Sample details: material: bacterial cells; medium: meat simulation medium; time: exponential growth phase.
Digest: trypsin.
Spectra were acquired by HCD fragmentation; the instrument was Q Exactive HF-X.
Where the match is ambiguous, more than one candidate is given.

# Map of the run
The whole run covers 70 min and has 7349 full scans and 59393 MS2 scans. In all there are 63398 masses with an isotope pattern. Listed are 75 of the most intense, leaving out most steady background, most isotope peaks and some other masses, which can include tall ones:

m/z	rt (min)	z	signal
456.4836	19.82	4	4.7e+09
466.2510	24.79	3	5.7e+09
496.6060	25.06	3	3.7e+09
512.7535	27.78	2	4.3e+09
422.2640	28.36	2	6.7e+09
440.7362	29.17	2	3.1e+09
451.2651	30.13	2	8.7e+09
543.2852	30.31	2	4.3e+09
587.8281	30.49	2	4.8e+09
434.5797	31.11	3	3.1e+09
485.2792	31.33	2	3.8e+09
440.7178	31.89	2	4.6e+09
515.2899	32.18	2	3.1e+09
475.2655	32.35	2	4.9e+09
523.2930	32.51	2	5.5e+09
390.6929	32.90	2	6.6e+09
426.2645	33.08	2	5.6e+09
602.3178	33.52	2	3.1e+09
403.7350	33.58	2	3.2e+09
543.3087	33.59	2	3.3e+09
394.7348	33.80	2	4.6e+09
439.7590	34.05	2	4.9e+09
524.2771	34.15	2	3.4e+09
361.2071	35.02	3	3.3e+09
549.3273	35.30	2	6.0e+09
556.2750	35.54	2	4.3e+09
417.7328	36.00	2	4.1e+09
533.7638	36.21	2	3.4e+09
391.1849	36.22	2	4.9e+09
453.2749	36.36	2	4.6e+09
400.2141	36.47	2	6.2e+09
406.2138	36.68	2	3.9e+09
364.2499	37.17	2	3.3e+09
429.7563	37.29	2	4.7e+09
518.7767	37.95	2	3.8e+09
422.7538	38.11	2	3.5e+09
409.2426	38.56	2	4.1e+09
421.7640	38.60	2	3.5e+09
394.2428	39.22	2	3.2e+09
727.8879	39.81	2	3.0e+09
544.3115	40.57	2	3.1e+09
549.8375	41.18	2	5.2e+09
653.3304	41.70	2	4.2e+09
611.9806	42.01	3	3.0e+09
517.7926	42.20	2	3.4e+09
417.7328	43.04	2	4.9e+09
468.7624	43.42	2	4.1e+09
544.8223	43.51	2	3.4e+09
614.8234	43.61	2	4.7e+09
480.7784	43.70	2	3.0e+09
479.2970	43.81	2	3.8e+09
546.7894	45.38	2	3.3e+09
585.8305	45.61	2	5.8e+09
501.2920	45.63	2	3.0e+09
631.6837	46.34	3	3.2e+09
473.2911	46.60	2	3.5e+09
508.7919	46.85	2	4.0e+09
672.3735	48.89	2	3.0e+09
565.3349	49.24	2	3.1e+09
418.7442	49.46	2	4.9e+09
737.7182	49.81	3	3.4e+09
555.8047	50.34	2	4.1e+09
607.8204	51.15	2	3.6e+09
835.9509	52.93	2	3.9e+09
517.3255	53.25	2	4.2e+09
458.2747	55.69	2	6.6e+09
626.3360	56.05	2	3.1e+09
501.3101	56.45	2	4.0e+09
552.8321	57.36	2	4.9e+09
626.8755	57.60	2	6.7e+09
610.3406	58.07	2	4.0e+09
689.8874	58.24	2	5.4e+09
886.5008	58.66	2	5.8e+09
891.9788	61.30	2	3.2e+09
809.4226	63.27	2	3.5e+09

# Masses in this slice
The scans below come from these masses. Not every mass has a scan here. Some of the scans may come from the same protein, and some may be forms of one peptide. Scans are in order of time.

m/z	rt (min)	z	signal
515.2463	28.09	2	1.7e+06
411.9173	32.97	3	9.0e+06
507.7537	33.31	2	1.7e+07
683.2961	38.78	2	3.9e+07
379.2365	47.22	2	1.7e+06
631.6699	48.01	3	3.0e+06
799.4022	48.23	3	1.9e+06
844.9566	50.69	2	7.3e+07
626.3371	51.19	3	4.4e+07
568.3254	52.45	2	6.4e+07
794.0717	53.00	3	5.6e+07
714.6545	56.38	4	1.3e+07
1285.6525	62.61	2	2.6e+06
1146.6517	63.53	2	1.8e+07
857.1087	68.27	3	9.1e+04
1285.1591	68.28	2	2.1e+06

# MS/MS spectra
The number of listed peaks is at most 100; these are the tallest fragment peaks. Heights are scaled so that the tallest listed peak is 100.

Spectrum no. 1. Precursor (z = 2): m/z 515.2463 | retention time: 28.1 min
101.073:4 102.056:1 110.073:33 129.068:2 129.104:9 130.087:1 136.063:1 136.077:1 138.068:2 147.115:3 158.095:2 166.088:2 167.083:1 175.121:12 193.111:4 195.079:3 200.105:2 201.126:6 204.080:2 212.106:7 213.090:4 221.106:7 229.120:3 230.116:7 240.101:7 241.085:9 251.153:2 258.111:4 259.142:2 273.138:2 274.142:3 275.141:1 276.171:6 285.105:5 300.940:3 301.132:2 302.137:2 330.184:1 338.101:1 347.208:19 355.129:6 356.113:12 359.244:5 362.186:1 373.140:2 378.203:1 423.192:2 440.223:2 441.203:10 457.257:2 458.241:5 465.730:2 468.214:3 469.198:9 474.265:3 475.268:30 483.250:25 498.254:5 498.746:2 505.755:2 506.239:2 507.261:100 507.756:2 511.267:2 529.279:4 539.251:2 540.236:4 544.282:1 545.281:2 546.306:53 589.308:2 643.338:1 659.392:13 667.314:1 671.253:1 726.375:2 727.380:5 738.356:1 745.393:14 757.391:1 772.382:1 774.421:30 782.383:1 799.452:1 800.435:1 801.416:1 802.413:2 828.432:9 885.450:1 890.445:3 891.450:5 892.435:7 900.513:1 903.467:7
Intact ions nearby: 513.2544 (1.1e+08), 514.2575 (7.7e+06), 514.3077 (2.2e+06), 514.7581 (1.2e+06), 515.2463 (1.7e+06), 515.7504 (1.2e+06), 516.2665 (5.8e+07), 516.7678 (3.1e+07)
Assignment: HM(+15.99)GVDDALR
Confidence in the match: probable, 90%
Source protein: GTPase Obg (obgE, A0AB35G1U7)
Peak assignments:
175.121,y_1 +R
359.244,y_3 +AL
745.393,y_7
892.435,y_8 +M(+15.99)
285.105,b_2 +HM(+15.99)
671.253,b_6
158.095,y_1-17
727.380,y_7-18
828.432,y_8-64
221.106,b_2-64
483.250,precursor-64^2+
506.239,precursor-18^2+
110.073,Imm-H

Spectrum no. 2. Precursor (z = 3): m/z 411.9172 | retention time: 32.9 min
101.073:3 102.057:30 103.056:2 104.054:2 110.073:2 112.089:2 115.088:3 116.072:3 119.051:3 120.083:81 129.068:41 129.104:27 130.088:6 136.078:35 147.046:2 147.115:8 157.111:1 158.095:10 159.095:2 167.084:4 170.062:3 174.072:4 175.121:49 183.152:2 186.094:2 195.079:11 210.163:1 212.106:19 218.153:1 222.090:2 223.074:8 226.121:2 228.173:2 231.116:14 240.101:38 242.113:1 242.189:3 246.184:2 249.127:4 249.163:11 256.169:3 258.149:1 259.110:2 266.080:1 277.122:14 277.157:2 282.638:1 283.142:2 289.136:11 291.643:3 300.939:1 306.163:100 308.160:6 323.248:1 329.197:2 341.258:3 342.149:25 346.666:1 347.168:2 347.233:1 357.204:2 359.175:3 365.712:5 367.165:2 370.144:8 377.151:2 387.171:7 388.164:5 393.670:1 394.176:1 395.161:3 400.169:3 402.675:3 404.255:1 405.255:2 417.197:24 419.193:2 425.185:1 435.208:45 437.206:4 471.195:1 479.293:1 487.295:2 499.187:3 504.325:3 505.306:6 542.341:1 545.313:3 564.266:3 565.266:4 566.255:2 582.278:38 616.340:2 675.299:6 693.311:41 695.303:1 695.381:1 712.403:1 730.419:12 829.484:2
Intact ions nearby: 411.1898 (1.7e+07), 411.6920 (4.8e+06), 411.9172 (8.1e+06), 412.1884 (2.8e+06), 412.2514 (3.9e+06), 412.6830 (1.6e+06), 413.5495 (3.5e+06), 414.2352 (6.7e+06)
Assignment: YIKVPQGTTVK
Confidence in the match: probable, 90%
Source protein: GTPase Obg (obgE, A0AB35G1U7)
Peak assignments:
147.115,y_1 +K
246.184,y_2 +V
347.233,y_3 +T
505.306,y_5 +GT
730.419,y_7 +PQ
365.712,y_7^2+
829.484,y_8 +V
479.293,y_9^2+ +K
277.157,b_2 +YI
405.255,b_3 +K
504.325,b_4 +V
129.104,y_1-18
130.088,y_1-17
228.173,y_2-18
616.340,y_6-17
357.204,y_7-17^2+
487.295,b_4-17
712.403,b_6-17
249.163,a_2
101.073,Imm-Q
136.078,Imm-Y

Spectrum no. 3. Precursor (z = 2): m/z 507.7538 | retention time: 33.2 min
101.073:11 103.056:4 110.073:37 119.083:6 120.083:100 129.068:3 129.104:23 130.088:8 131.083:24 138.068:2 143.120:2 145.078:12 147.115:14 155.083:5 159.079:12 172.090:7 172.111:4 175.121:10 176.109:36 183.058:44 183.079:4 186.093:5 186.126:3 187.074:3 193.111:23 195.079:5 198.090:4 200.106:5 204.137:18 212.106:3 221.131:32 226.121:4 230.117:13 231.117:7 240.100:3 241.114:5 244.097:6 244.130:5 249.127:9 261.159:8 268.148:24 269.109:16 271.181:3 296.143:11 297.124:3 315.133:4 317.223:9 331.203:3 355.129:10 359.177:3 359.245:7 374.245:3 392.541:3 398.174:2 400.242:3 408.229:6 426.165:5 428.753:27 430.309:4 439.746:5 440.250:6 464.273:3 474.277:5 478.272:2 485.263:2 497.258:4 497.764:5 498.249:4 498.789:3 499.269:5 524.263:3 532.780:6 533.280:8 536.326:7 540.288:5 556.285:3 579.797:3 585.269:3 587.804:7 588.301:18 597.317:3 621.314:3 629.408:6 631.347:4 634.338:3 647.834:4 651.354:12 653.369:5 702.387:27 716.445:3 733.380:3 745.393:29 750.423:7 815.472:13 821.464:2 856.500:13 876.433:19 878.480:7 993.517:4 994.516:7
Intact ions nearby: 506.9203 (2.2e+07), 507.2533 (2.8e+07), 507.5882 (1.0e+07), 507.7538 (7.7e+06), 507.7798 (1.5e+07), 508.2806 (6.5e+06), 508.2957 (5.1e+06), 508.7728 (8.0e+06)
Assignment: HMGVDDALR isolated at M+1
Confidence in the match: uncertain, 45%
Source protein: GTPase Obg (obgE, A0AB35G1U7), if the peptide is right
Peak assignments:
175.121,y_1 +R
359.245,y_3 +AL
474.277,y_4 +D
745.393,y_7 +GVD
876.433,y_8 +M
269.109,b_2 +HM
271.181,y_2-17
241.114,a_2
498.249,precursor-18^2+
110.073,Imm-H

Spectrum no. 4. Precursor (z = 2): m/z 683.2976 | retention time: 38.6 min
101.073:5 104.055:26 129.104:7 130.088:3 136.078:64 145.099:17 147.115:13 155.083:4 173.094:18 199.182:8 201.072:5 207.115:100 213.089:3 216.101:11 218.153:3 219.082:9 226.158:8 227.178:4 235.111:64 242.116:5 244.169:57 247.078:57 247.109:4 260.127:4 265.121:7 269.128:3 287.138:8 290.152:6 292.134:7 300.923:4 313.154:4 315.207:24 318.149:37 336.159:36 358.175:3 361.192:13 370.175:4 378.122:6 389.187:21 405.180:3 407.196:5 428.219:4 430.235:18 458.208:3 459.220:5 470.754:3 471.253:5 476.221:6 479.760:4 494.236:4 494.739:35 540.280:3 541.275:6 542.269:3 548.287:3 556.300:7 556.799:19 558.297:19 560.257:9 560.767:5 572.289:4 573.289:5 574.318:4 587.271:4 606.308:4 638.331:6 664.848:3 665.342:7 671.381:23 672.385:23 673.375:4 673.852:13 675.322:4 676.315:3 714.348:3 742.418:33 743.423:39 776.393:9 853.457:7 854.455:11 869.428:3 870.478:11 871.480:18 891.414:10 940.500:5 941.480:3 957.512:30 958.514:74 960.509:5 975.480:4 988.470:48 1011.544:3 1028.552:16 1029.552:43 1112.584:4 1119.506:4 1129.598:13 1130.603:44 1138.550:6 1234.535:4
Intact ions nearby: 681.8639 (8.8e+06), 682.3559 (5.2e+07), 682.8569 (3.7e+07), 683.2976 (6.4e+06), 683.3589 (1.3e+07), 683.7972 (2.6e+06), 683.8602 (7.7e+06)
Assignment: MDMPDSDENLAK
Confidence in the match: secure, 99%
Source protein: GTPase Obg (obgE, A0AB35G1U7)
Peak assignments:
147.115,y_1 +K
218.153,y_2 +A
574.318,y_5 +ENL
776.393,y_7 +SD
891.414,y_8 +D
988.470,y_9 +P
494.739,y_9^2+
1119.506,y_10 +M
560.257,y_10^2+
1234.535,y_11 +D
247.078,b_2 +MD
378.122,b_3 +M
129.104,y_1-18
130.088,y_1-17
219.082,a_2
104.055,Imm-M

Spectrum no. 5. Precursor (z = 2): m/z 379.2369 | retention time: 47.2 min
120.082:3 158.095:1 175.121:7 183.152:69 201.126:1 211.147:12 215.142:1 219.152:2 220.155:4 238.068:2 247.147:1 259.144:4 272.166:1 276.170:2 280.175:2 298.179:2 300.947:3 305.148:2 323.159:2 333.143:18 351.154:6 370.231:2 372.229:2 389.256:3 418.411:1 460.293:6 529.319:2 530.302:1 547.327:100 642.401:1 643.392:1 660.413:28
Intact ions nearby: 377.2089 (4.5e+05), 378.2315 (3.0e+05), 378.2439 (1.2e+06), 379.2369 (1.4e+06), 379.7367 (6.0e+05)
Assignment: PISALTR
Confidence in the match: secure, 99%
Source protein: GTPase Obg (obgE, A0AB35G1U7)
Peak assignments:
175.121,y_1 +R
276.170,y_2 +T
389.256,y_3 +L
460.293,y_4 +A
547.327,y_5 +S
660.413,y_6 +I
211.147,b_2 +PI
298.179,b_3 +S
158.095,y_1-17
259.144,y_2-17
372.229,y_3-17
529.319,y_5-18
530.302,y_5-17
642.401,y_6-18
643.392,y_6-17
183.152,a_2
370.231,precursor-18^2+
201.126,int(IS)
215.142,int(LT)
272.166,int(ISA)

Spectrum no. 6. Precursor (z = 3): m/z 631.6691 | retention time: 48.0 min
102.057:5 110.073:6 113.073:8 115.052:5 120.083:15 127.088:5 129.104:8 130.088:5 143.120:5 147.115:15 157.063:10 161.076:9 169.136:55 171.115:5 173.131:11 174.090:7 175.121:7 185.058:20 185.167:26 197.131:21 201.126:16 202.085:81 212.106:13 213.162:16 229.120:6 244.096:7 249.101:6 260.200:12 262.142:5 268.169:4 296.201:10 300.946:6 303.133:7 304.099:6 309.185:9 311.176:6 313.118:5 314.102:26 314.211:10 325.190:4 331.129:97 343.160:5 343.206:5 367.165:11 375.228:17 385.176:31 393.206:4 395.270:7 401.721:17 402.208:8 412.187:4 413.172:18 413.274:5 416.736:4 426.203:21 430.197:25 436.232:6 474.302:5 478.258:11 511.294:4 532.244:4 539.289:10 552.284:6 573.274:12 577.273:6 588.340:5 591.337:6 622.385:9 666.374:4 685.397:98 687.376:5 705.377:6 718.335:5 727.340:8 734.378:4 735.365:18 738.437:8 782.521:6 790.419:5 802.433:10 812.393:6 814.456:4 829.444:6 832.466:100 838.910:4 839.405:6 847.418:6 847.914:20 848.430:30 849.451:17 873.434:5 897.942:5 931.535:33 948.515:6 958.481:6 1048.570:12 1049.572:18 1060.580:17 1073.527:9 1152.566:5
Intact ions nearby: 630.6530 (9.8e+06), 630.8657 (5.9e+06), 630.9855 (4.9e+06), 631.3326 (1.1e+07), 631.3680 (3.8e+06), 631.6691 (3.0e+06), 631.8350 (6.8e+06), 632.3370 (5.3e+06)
Assignment: VAAYHFTTLSPNIGM(+15.99)VR
Confidence in the match: probable, 90%
Source protein: GTPase Obg (obgE, A0AB35G1U7)
Peak assignments:
175.121,y_1 +R
591.337,y_5
705.377,y_6 +N
802.433,y_7 +P
401.721,y_7^2+
171.115,b_2 +VA
738.437,y_7-64
393.206,y_7-17^2+
436.232,y_8-18^2+
873.434,b_8-18
143.120,a_2
110.073,Imm-H
120.083,Imm-F

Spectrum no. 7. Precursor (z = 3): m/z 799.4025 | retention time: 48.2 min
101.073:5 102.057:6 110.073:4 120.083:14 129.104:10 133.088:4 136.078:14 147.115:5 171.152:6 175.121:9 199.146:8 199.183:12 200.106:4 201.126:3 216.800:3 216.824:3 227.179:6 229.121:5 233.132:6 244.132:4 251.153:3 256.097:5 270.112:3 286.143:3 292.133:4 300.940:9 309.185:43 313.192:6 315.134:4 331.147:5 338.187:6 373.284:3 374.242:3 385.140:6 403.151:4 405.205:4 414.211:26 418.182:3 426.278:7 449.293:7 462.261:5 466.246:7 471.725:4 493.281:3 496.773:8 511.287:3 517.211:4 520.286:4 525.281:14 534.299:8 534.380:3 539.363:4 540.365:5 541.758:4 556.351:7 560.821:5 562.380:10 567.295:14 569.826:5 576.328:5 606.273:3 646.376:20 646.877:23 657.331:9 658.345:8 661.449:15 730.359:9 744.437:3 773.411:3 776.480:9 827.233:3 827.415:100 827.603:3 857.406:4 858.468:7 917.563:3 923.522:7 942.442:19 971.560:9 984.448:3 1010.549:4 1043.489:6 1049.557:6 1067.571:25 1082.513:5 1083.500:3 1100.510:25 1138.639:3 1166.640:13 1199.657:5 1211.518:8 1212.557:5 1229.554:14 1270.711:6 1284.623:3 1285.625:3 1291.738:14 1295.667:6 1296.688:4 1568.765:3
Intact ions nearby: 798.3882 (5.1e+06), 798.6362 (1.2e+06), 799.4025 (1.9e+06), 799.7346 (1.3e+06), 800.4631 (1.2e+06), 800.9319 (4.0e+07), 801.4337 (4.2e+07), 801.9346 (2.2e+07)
Assignment: VVLHLVDM(+15.99)SGVEGTDPYTQYR isolated at M+1
Confidence in the match: secure, 99%
Source protein: GTPase Obg (obgE, A0AB35G1U7)
Peak assignments:
175.121,y_1 +R
338.187,y_2 +Y
466.246,y_3 +Q
567.295,y_4 +T
730.359,y_5 +Y
827.415,y_6 +P
414.211,y_6^2+
942.442,y_7 +D
471.725,y_7^2+
1043.489,y_8 +T
1100.510,y_9 +G
1229.554,y_10 +E
199.146,b_2 +VV
449.293,b_4 +LH
562.380,b_5 +L
661.449,b_6 +V
776.480,b_7 +D
923.522,b_8 +M(+15.99)
462.261,b_8^2+
1010.549,b_9 +S
1067.571,b_10 +G
1166.640,b_11 +V
1295.667,b_12 +E
1568.765,b_15 +GTD
405.205,y_6-18^2+
1082.513,y_9-18
1083.500,y_9-17
541.758,y_9-18^2+
606.273,y_10-18^2+
496.773,b_9-18^2+
1049.557,b_10-18
525.281,b_10-18^2+
171.152,a_2
534.380,a_5
1138.639,a_11
201.126,int(VE-28)
229.121,int(VE)
244.132,int(SGV)
251.153,int(LH)
286.143,int(GVE)
292.133,int(QY)
403.151,int(EGTD)
101.073,Imm-Q
102.057,Imm-E
110.073,Imm-H
136.078,Imm-Y

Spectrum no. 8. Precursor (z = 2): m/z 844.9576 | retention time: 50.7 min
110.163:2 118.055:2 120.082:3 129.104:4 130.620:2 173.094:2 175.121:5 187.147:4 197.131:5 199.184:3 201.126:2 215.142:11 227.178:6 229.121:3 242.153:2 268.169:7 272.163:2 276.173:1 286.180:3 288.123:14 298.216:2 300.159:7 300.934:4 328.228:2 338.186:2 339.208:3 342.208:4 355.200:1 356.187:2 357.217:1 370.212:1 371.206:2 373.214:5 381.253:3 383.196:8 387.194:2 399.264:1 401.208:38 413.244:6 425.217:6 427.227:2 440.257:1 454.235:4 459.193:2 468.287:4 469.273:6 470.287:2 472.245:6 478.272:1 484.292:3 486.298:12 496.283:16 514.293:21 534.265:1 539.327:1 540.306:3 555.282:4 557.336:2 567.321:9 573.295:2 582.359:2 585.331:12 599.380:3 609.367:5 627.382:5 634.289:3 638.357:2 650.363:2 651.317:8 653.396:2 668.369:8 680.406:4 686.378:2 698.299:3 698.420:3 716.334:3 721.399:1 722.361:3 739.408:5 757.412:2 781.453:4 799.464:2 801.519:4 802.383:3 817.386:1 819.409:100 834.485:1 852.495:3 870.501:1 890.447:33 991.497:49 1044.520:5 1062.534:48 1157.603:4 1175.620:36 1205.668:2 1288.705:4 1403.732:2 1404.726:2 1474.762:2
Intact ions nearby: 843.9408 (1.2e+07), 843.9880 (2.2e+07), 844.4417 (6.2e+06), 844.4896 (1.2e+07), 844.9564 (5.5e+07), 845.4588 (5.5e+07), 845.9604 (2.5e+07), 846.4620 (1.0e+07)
Assignment: LTADILATAPAPESYR
Confidence in the match: secure, 99%
Source protein: GTPase Obg (obgE, A0AB35G1U7)
Peak assignments:
175.121,y_1 +R
338.186,y_2 +Y
425.217,y_3 +S
651.317,y_5 +PE
722.361,y_6 +A
819.409,y_7 +P
890.447,y_8 +A
991.497,y_9 +T
1062.534,y_10 +A
1175.620,y_11 +L
1288.705,y_12 +I
1403.732,y_13 +D
1474.762,y_14 +A
215.142,b_2 +LT
286.180,b_3 +A
401.208,b_4 +D
514.293,b_5 +I
627.382,b_6 +L
698.420,b_7 +A
799.464,b_8 +T
870.501,b_9 +A
634.289,y_5-17
802.383,y_7-17
1044.520,y_10-18
1157.603,y_11-18
197.131,b_2-18
268.169,b_3-18
383.196,b_4-18
496.283,b_5-18
609.367,b_6-18
680.406,b_7-18
781.453,b_8-18
852.495,b_9-18
187.147,a_2
373.214,a_4
486.298,a_5
599.380,a_6
173.094,int(TA)
199.184,int(IL-28)
201.126,int(DI-28)
227.178,int(IL)
229.121,int(DI)
288.123,int(TAD)
298.216,int(ILA)
300.159,int(ADI)
342.208,int(DIL)
357.217,int(LATA)
399.264,int(ILAT)
413.244,int(ADIL)
1404.726,y_13 iso1

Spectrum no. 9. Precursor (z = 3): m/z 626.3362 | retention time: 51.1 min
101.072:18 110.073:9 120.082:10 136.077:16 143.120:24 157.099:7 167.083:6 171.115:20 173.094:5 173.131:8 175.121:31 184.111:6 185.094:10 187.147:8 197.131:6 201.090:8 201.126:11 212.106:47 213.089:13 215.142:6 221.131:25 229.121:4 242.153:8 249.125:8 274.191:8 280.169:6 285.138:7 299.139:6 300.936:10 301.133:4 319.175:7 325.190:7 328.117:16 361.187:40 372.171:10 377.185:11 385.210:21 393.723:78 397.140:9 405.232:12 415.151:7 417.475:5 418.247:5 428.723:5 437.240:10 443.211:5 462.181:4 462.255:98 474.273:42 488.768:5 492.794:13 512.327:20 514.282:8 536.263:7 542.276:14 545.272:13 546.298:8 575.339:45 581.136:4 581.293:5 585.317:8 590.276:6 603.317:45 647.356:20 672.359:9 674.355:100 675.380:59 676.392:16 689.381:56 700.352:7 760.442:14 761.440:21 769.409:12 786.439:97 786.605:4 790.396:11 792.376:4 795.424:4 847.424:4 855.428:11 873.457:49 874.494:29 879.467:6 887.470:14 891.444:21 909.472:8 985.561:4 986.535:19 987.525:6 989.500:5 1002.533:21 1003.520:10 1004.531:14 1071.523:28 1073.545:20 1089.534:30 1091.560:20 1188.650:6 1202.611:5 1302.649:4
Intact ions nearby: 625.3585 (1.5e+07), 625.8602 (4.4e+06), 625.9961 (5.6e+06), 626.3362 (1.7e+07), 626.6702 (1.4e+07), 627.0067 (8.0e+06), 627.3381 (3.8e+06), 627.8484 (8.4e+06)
Compared with scan 6, this peptide measures about 16.00 Da lighter. Recurring here: that scan's b_2 and y_1. Shifted by that mass, divided by the ion's charge: that scan's y_5 to 575.339, y_6 to 689.381, y_7 to 786.439, y_7^2+ to 393.723.
Assignment: VAAYHFTTLSPNIGMVR
Confidence in the match: secure, 99%
Source protein: GTPase Obg (obgE, A0AB35G1U7)
Peak assignments:
175.121,y_1 +R
274.191,y_2 +V
405.232,y_3 +M
462.255,y_4 +G
575.339,y_5 +I
689.381,y_6 +N
786.439,y_7 +P
393.723,y_7^2+
873.457,y_8 +S
437.240,y_8^2+
1188.650,y_11 +TTL
171.115,b_2 +VA
242.153,b_3 +A
542.276,b_5 +YH
790.396,b_7 +FT
891.444,b_8 +T
1004.531,b_9 +L
1091.560,b_10 +S
1302.649,b_12 +PN
672.359,y_6-17
769.409,y_7-17
385.210,y_7-17^2+
428.723,y_8-17^2+
986.535,b_9-18
1073.545,b_10-18
143.120,a_2
514.282,a_5
157.099,int(SP-28)
167.083,int(SP-18)
173.131,int(LS-28)
184.111,int(PN-28)
185.094,int(SP)
187.147,int(TL-28)
197.131,int(TL-18)
201.126,int(LS)
212.106,int(PN)
215.142,int(TL)
221.131,int(FT-28)
249.125,int(FT)
285.138,int(HF)
299.139,int(SPN)
301.133,int(YH)
325.190,int(PNI)
372.171,int(AYH)
443.211,int(AAYH)
110.073,Imm-H
120.082,Imm-F
136.077,Imm-Y
Probably co-isolated: LRLEYPDDSLAELGER [z=3] - y_3 361.187, y_4 474.273, b_4 512.327, y_5 603.317, y_6 674.355, b_7 887.470, y_9 989.500, b_9 1089.534, b_10 1202.611

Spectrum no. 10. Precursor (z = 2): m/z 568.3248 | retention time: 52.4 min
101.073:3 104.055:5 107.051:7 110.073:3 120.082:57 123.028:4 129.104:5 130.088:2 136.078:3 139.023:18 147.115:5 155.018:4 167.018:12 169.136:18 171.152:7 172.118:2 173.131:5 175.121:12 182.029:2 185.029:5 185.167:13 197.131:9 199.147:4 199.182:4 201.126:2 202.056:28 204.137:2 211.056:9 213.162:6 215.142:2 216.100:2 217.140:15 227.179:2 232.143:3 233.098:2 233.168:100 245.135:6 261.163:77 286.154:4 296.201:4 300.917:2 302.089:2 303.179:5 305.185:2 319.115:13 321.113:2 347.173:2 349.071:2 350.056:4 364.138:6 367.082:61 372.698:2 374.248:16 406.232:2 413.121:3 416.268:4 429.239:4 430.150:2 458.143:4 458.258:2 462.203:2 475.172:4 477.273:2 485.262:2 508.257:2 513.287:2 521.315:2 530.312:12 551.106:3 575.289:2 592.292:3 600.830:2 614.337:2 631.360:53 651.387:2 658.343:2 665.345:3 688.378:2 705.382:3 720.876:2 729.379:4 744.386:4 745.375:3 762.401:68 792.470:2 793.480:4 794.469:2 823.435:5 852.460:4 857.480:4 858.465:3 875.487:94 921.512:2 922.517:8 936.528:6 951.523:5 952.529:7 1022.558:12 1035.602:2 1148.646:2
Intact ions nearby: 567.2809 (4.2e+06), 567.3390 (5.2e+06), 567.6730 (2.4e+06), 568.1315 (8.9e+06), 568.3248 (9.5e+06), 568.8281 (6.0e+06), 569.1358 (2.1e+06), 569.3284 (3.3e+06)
Assignment: LFLMTNIQR
Confidence in the match: secure, 99%
Source protein: GTPase Obg (obgE, A0AB35G1U7)
Peak assignments:
175.121,y_1 +R
303.179,y_2 +Q
416.268,y_3 +I
530.312,y_4 +N
631.360,y_5 +T
762.401,y_6 +M
875.487,y_7 +L
1022.558,y_8 +F
261.163,b_2 +LF
374.248,b_3 +L
286.154,y_2-17
513.287,y_4-17
614.337,y_5-17
744.386,y_6-18
745.375,y_6-17
372.698,y_6-18^2+
857.480,y_7-18
858.465,y_7-17
429.239,y_7-18^2+
233.168,a_2
216.100,int(TN)
217.140,int(LM-28)
233.098,int(MT)
245.135,int(LM)
101.073,Imm-Q
104.055,Imm-M
120.082,Imm-F

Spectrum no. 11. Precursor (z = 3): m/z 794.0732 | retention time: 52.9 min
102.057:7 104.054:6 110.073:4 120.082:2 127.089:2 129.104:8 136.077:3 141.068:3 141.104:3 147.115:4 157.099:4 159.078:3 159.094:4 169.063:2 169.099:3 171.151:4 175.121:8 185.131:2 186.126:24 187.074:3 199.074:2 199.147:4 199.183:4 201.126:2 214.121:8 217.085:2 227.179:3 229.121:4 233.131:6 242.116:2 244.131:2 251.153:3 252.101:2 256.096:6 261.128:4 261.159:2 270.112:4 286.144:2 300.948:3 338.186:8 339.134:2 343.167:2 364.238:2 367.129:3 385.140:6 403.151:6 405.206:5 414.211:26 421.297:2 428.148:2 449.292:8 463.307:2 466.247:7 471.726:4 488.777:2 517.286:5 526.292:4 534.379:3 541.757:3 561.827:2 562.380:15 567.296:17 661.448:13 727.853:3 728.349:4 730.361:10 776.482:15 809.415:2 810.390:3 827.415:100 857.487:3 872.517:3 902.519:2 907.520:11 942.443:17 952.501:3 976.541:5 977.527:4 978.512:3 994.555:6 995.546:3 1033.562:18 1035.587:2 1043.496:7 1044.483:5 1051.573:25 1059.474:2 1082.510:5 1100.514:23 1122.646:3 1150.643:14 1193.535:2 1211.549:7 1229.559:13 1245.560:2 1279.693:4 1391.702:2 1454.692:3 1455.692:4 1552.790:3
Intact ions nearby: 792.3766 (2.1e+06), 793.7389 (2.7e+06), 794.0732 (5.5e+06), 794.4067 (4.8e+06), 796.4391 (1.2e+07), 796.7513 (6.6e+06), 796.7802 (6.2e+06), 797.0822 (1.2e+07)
Assignment: VVLHLVDMSGVEGTDPYTQYR isolated at M+1
Confidence in the match: secure, 99%
Source protein: GTPase Obg (obgE, A0AB35G1U7)
Peak assignments:
175.121,y_1 +R
338.186,y_2 +Y
466.247,y_3 +Q
567.296,y_4 +T
730.361,y_5 +Y
827.415,y_6 +P
414.211,y_6^2+
942.443,y_7 +D
471.726,y_7^2+
1043.496,y_8 +T
1100.514,y_9 +G
1229.559,y_10 +E
199.147,b_2 +VV
449.292,b_4 +LH
562.380,b_5 +L
661.448,b_6 +V
776.482,b_7 +D
907.520,b_8 +M
994.555,b_9 +S
1051.573,b_10 +G
526.292,b_10^2+
1150.643,b_11 +V
1279.693,b_12 +E
1552.790,b_15 +GTD
810.390,y_6-17
405.206,y_6-18^2+
1082.510,y_9-18
541.757,y_9-18^2+
1211.549,y_10-18
976.541,b_9-18
488.777,b_9-18^2+
1033.562,b_10-18
517.286,b_10-18^2+
171.151,a_2
421.297,a_4
1122.646,a_11
129.104,int(GV-28)
141.068,int(GT-18)
157.099,int(GV)
159.078,int(GT)
169.063,int(EG-18)
187.074,int(EG)
199.074,int(TD-18)
201.126,int(VE-28)
217.085,int(TD)
229.121,int(VE)
233.131,int(PY-28)
244.131,int(SGV)
251.153,int(LH)
261.128,int(PY)
286.144,int(GVE)
343.167,int(GVEG)
364.238,int(LHL)
403.151,int(EGTD)
463.307,int(VLHL)
102.057,Imm-E
104.054,Imm-M
110.073,Imm-H
136.077,Imm-Y

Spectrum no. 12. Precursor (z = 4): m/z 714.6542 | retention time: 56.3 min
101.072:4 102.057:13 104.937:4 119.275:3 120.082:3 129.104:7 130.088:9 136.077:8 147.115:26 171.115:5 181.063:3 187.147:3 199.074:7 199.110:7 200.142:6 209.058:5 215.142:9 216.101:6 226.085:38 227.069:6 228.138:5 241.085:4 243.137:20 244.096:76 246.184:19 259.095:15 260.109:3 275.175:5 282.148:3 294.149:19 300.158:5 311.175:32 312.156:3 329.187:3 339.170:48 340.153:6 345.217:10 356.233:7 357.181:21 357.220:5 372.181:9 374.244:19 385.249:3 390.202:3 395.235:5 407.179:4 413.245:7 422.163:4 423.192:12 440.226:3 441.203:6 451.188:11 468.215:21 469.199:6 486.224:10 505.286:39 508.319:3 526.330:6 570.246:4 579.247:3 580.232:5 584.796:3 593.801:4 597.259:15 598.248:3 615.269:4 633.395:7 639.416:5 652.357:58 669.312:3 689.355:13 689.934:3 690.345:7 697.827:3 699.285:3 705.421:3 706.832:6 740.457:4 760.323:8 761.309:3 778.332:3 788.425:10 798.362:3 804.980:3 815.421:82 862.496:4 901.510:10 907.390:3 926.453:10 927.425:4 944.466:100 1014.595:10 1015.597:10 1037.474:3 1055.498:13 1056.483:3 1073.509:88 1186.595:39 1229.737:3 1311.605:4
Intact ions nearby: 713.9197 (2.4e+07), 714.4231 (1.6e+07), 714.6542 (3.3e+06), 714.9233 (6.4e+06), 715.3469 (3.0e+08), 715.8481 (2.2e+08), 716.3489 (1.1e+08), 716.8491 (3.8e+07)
Assignment: KILDELQQYDETILDRPQIVVPTK isolated at M+1
Confidence in the match: uncertain, 45%
Source protein: GTPase Obg (obgE, A0AB35G1U7), if the peptide is right
Peak assignments:
147.115,y_1 +K
345.217,y_3 +PT
633.395,y_11^2+
689.934,y_12^2+ +I
740.457,y_13^2+ +T
804.980,y_14^2+ +E
862.496,y_15^2+ +D
129.104,y_1-18
130.088,y_1-17
526.330,y_5-17
639.416,y_6-17
101.072,Imm-Q
102.057,Imm-E
136.077,Imm-Y

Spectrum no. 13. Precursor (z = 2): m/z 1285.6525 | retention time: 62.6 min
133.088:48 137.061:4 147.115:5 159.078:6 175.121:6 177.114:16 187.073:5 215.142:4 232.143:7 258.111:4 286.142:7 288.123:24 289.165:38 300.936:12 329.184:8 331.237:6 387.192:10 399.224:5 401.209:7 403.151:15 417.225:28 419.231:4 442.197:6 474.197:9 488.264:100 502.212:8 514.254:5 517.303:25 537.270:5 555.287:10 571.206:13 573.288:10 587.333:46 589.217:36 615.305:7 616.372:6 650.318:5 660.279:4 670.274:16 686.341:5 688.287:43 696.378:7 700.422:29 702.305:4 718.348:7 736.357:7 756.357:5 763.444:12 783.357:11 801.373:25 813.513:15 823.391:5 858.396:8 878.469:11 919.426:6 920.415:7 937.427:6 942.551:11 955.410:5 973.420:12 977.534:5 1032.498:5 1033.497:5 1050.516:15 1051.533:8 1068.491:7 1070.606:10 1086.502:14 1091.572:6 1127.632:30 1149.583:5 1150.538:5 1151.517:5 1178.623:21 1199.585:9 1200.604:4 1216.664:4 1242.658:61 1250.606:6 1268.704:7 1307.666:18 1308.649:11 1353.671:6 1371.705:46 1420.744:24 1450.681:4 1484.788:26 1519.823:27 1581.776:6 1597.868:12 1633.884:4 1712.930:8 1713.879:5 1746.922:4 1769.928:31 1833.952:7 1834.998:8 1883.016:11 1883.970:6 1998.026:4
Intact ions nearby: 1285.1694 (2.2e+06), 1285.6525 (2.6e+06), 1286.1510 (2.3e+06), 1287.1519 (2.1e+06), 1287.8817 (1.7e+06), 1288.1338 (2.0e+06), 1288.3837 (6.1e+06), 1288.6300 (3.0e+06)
Assignment: DADTGEVLGDLLEN(+0.98)GQELLVAQGGR
Confidence in the match: secure, 99%
Source protein: GTPase Obg (obgE, A0AB35G1U7)
Peak assignments:
175.121,y_1 +R
232.143,y_2 +G
289.165,y_3 +G
417.225,y_4 +Q
488.264,y_5 +A
587.333,y_6 +V
700.422,y_7 +L
942.551,y_9 +EL
1070.606,y_10 +Q
1127.632,y_11 +G
1242.658,y_12 +N(+0.98)
1371.705,y_13 +E
1484.788,y_14 +L
1597.868,y_15 +L
1769.928,y_17 +GD
1883.016,y_18 +L
187.073,b_2 +DA
403.151,b_4 +DT
589.217,b_6 +GE
688.287,b_7 +V
801.373,b_8 +L
858.396,b_9 +G
973.420,b_10 +D
1086.502,b_11 +L
1199.585,b_12 +L
571.206,b_6-18
670.274,b_7-18
783.357,b_8-18
955.410,b_10-18
1068.491,b_11-18
159.078,a_2
258.111,int(QE)
286.142,int(GEV)
288.123,int(ADT)
387.192,int(TGEV)

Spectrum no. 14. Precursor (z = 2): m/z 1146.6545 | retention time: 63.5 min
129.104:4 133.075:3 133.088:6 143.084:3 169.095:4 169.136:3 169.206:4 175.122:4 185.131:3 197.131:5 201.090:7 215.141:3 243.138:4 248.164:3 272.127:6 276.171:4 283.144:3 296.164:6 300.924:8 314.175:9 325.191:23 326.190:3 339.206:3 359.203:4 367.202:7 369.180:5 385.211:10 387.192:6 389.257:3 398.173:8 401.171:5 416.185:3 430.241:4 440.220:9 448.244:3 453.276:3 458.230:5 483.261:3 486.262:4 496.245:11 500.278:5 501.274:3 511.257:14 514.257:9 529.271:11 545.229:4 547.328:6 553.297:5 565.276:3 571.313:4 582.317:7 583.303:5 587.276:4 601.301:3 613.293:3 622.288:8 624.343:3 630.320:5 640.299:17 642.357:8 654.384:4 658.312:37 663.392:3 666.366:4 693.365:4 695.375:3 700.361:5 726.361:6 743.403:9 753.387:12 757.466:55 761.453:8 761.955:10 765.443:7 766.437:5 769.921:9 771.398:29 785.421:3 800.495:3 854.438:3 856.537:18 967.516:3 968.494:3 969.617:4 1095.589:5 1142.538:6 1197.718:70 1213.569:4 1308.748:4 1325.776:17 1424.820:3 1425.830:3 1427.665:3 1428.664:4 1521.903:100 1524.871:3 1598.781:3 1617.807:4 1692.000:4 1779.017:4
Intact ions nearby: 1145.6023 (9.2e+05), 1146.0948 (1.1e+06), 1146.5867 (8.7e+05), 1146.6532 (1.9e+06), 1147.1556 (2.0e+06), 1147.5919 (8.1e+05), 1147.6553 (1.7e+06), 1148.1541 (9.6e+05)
Compared with scan 5, this peptide measures about 1534.84 Da heavier. Shared peaks include that scan's y_1, y_2, y_3 and y_5.
Assignment: EIAAESGLPVQPMIVPISALTR
Confidence in the match: secure, 99%
Source protein: GTPase Obg (obgE, A0AB35G1U7)
Peak assignments:
175.122,y_1 +R
276.171,y_2 +T
389.257,y_3 +L
547.328,y_5 +SA
757.466,y_7 +PI
856.537,y_8 +V
969.617,y_9 +I
1197.718,y_11 +PM
1325.776,y_12 +Q
663.392,y_12^2+
1521.903,y_14 +PV
761.453,y_14^2+
1692.000,y_16 +GL
1779.017,y_17 +S
243.138,b_2 +EI
314.175,b_3 +A
385.211,b_4 +A
514.257,b_5 +E
658.312,b_7 +SG
771.398,b_8 +L
967.516,b_10 +PV
1095.589,b_11 +Q
1308.748,y_12-17
654.384,y_12-18^2+
296.164,b_3-18
367.202,b_4-18
496.245,b_5-18
640.299,b_7-18
753.387,b_8-18
215.141,a_2
486.262,a_5
630.320,a_7
743.403,a_8
143.084,int(AA)
169.136,int(PV-28)
185.131,int(IA)
197.131,int(PV)
201.090,int(AE)
272.127,int(AAE)
325.191,int(PVQ)
387.192,int(ESGL)
761.955,y_14^2+ iso1

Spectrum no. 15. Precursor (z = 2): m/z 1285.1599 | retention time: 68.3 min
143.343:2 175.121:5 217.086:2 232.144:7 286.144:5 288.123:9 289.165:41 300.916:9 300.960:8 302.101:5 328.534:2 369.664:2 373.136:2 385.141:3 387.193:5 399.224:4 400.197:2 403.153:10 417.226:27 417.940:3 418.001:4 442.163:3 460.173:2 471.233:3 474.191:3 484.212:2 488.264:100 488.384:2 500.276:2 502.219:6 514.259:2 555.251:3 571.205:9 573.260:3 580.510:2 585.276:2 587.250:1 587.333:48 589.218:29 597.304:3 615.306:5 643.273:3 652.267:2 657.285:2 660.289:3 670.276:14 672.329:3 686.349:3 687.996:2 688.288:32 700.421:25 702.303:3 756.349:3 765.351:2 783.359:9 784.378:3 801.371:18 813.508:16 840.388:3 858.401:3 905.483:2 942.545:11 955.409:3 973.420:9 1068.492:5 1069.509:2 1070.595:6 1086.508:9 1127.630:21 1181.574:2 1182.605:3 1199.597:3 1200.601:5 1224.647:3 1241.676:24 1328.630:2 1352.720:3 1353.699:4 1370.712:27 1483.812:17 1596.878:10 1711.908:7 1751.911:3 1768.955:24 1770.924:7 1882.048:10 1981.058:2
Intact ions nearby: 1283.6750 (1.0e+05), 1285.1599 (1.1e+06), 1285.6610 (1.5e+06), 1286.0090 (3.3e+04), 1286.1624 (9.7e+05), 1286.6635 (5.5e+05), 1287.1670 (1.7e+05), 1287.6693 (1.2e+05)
Against scan 13, the neutral mass is about 0.99 Da lighter. Shared peaks include scan 13's y_3, y_4, y_5, y_6, y_7, y_9, y_10 and y_11. Shifted by that mass: scan 13's y_12 to 1241.676, y_13 to 1370.712, y_14 to 1483.812, y_15 to 1596.878, y_17 to 1768.955.
Assignment: DADTGEVLGDLLENGQELLVAQGGR
Confidence in the match: secure, 99%
Source protein: GTPase Obg (obgE, A0AB35G1U7)
Peak assignments:
175.121,y_1 +R
232.144,y_2 +G
289.165,y_3 +G
417.226,y_4 +Q
488.264,y_5 +A
587.333,y_6 +V
700.421,y_7 +L
813.508,y_8 +L
942.545,y_9 +E
1070.595,y_10 +Q
1127.630,y_11 +G
1241.676,y_12 +N
1370.712,y_13 +E
1483.812,y_14 +L
1596.878,y_15 +L
1711.908,y_16 +D
1768.955,y_17 +G
1882.048,y_18 +L
302.101,b_3 +DAD
403.153,b_4 +T
460.173,b_5 +G
589.218,b_6 +E
688.288,b_7 +V
801.371,b_8 +L
858.401,b_9 +G
973.420,b_10 +D
1086.508,b_11 +L
1199.597,b_12 +L
1328.630,b_13 +E
400.197,y_4-17
471.233,y_5-17
1224.647,y_12-17
1352.720,y_13-18
1353.699,y_13-17
1751.911,y_17-17
385.141,b_4-18
442.163,b_5-18
571.205,b_6-18
670.276,b_7-18
783.359,b_8-18
840.388,b_9-18
955.409,b_10-18
1068.492,b_11-18
1181.574,b_12-18
660.289,a_7
217.086,int(DT)
286.144,int(GEV)
288.123,int(ADT)
387.193,int(TGEV)

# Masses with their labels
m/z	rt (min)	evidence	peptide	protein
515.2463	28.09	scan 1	HM(+15.99)GVDDALR	obgE
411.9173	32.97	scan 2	YIKVPQGTTVK	obgE
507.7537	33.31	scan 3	HMGVDDALR isolated at M+1 (only a guess)	obgE, if the peptide is right
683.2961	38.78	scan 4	MDMPDSDENLAK	obgE
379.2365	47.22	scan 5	PISALTR	obgE
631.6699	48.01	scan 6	VAAYHFTTLSPNIGM(+15.99)VR	obgE
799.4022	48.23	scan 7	VVLHLVDM(+15.99)SGVEGTDPYTQYR isolated at M+1	obgE
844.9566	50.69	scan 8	LTADILATAPAPESYR	obgE
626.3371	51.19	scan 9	VAAYHFTTLSPNIGMVR	obgE
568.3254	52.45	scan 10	LFLMTNIQR	obgE
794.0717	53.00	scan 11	VVLHLVDMSGVEGTDPYTQYR isolated at M+1	obgE
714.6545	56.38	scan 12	KILDELQQYDETILDRPQIVVPTK isolated at M+1 (only a guess)	obgE, if the peptide is right
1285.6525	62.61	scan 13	DADTGEVLGDLLEN(+0.98)GQELLVAQGGR	obgE
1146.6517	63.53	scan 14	EIAAESGLPVQPMIVPISALTR	obgE
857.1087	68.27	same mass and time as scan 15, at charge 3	DADTGEVLGDLLENGQELLVAQGGR	obgE
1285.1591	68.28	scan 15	DADTGEVLGDLLENGQELLVAQGGR	obgE

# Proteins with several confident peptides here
- Scans 1, 2, 4, 5, 6, 7, 8, 9, 10, 11, 13, 14 and 15: 10 peptides of GTPase Obg (obgE, A0AB35G1U7). These scans cover residues 87-122, 186-202, 240-260, 285-296, 300-321, 330-345, 387-395 and 408-416 of its 439 residues. Scans 3 and 12 may belong here too.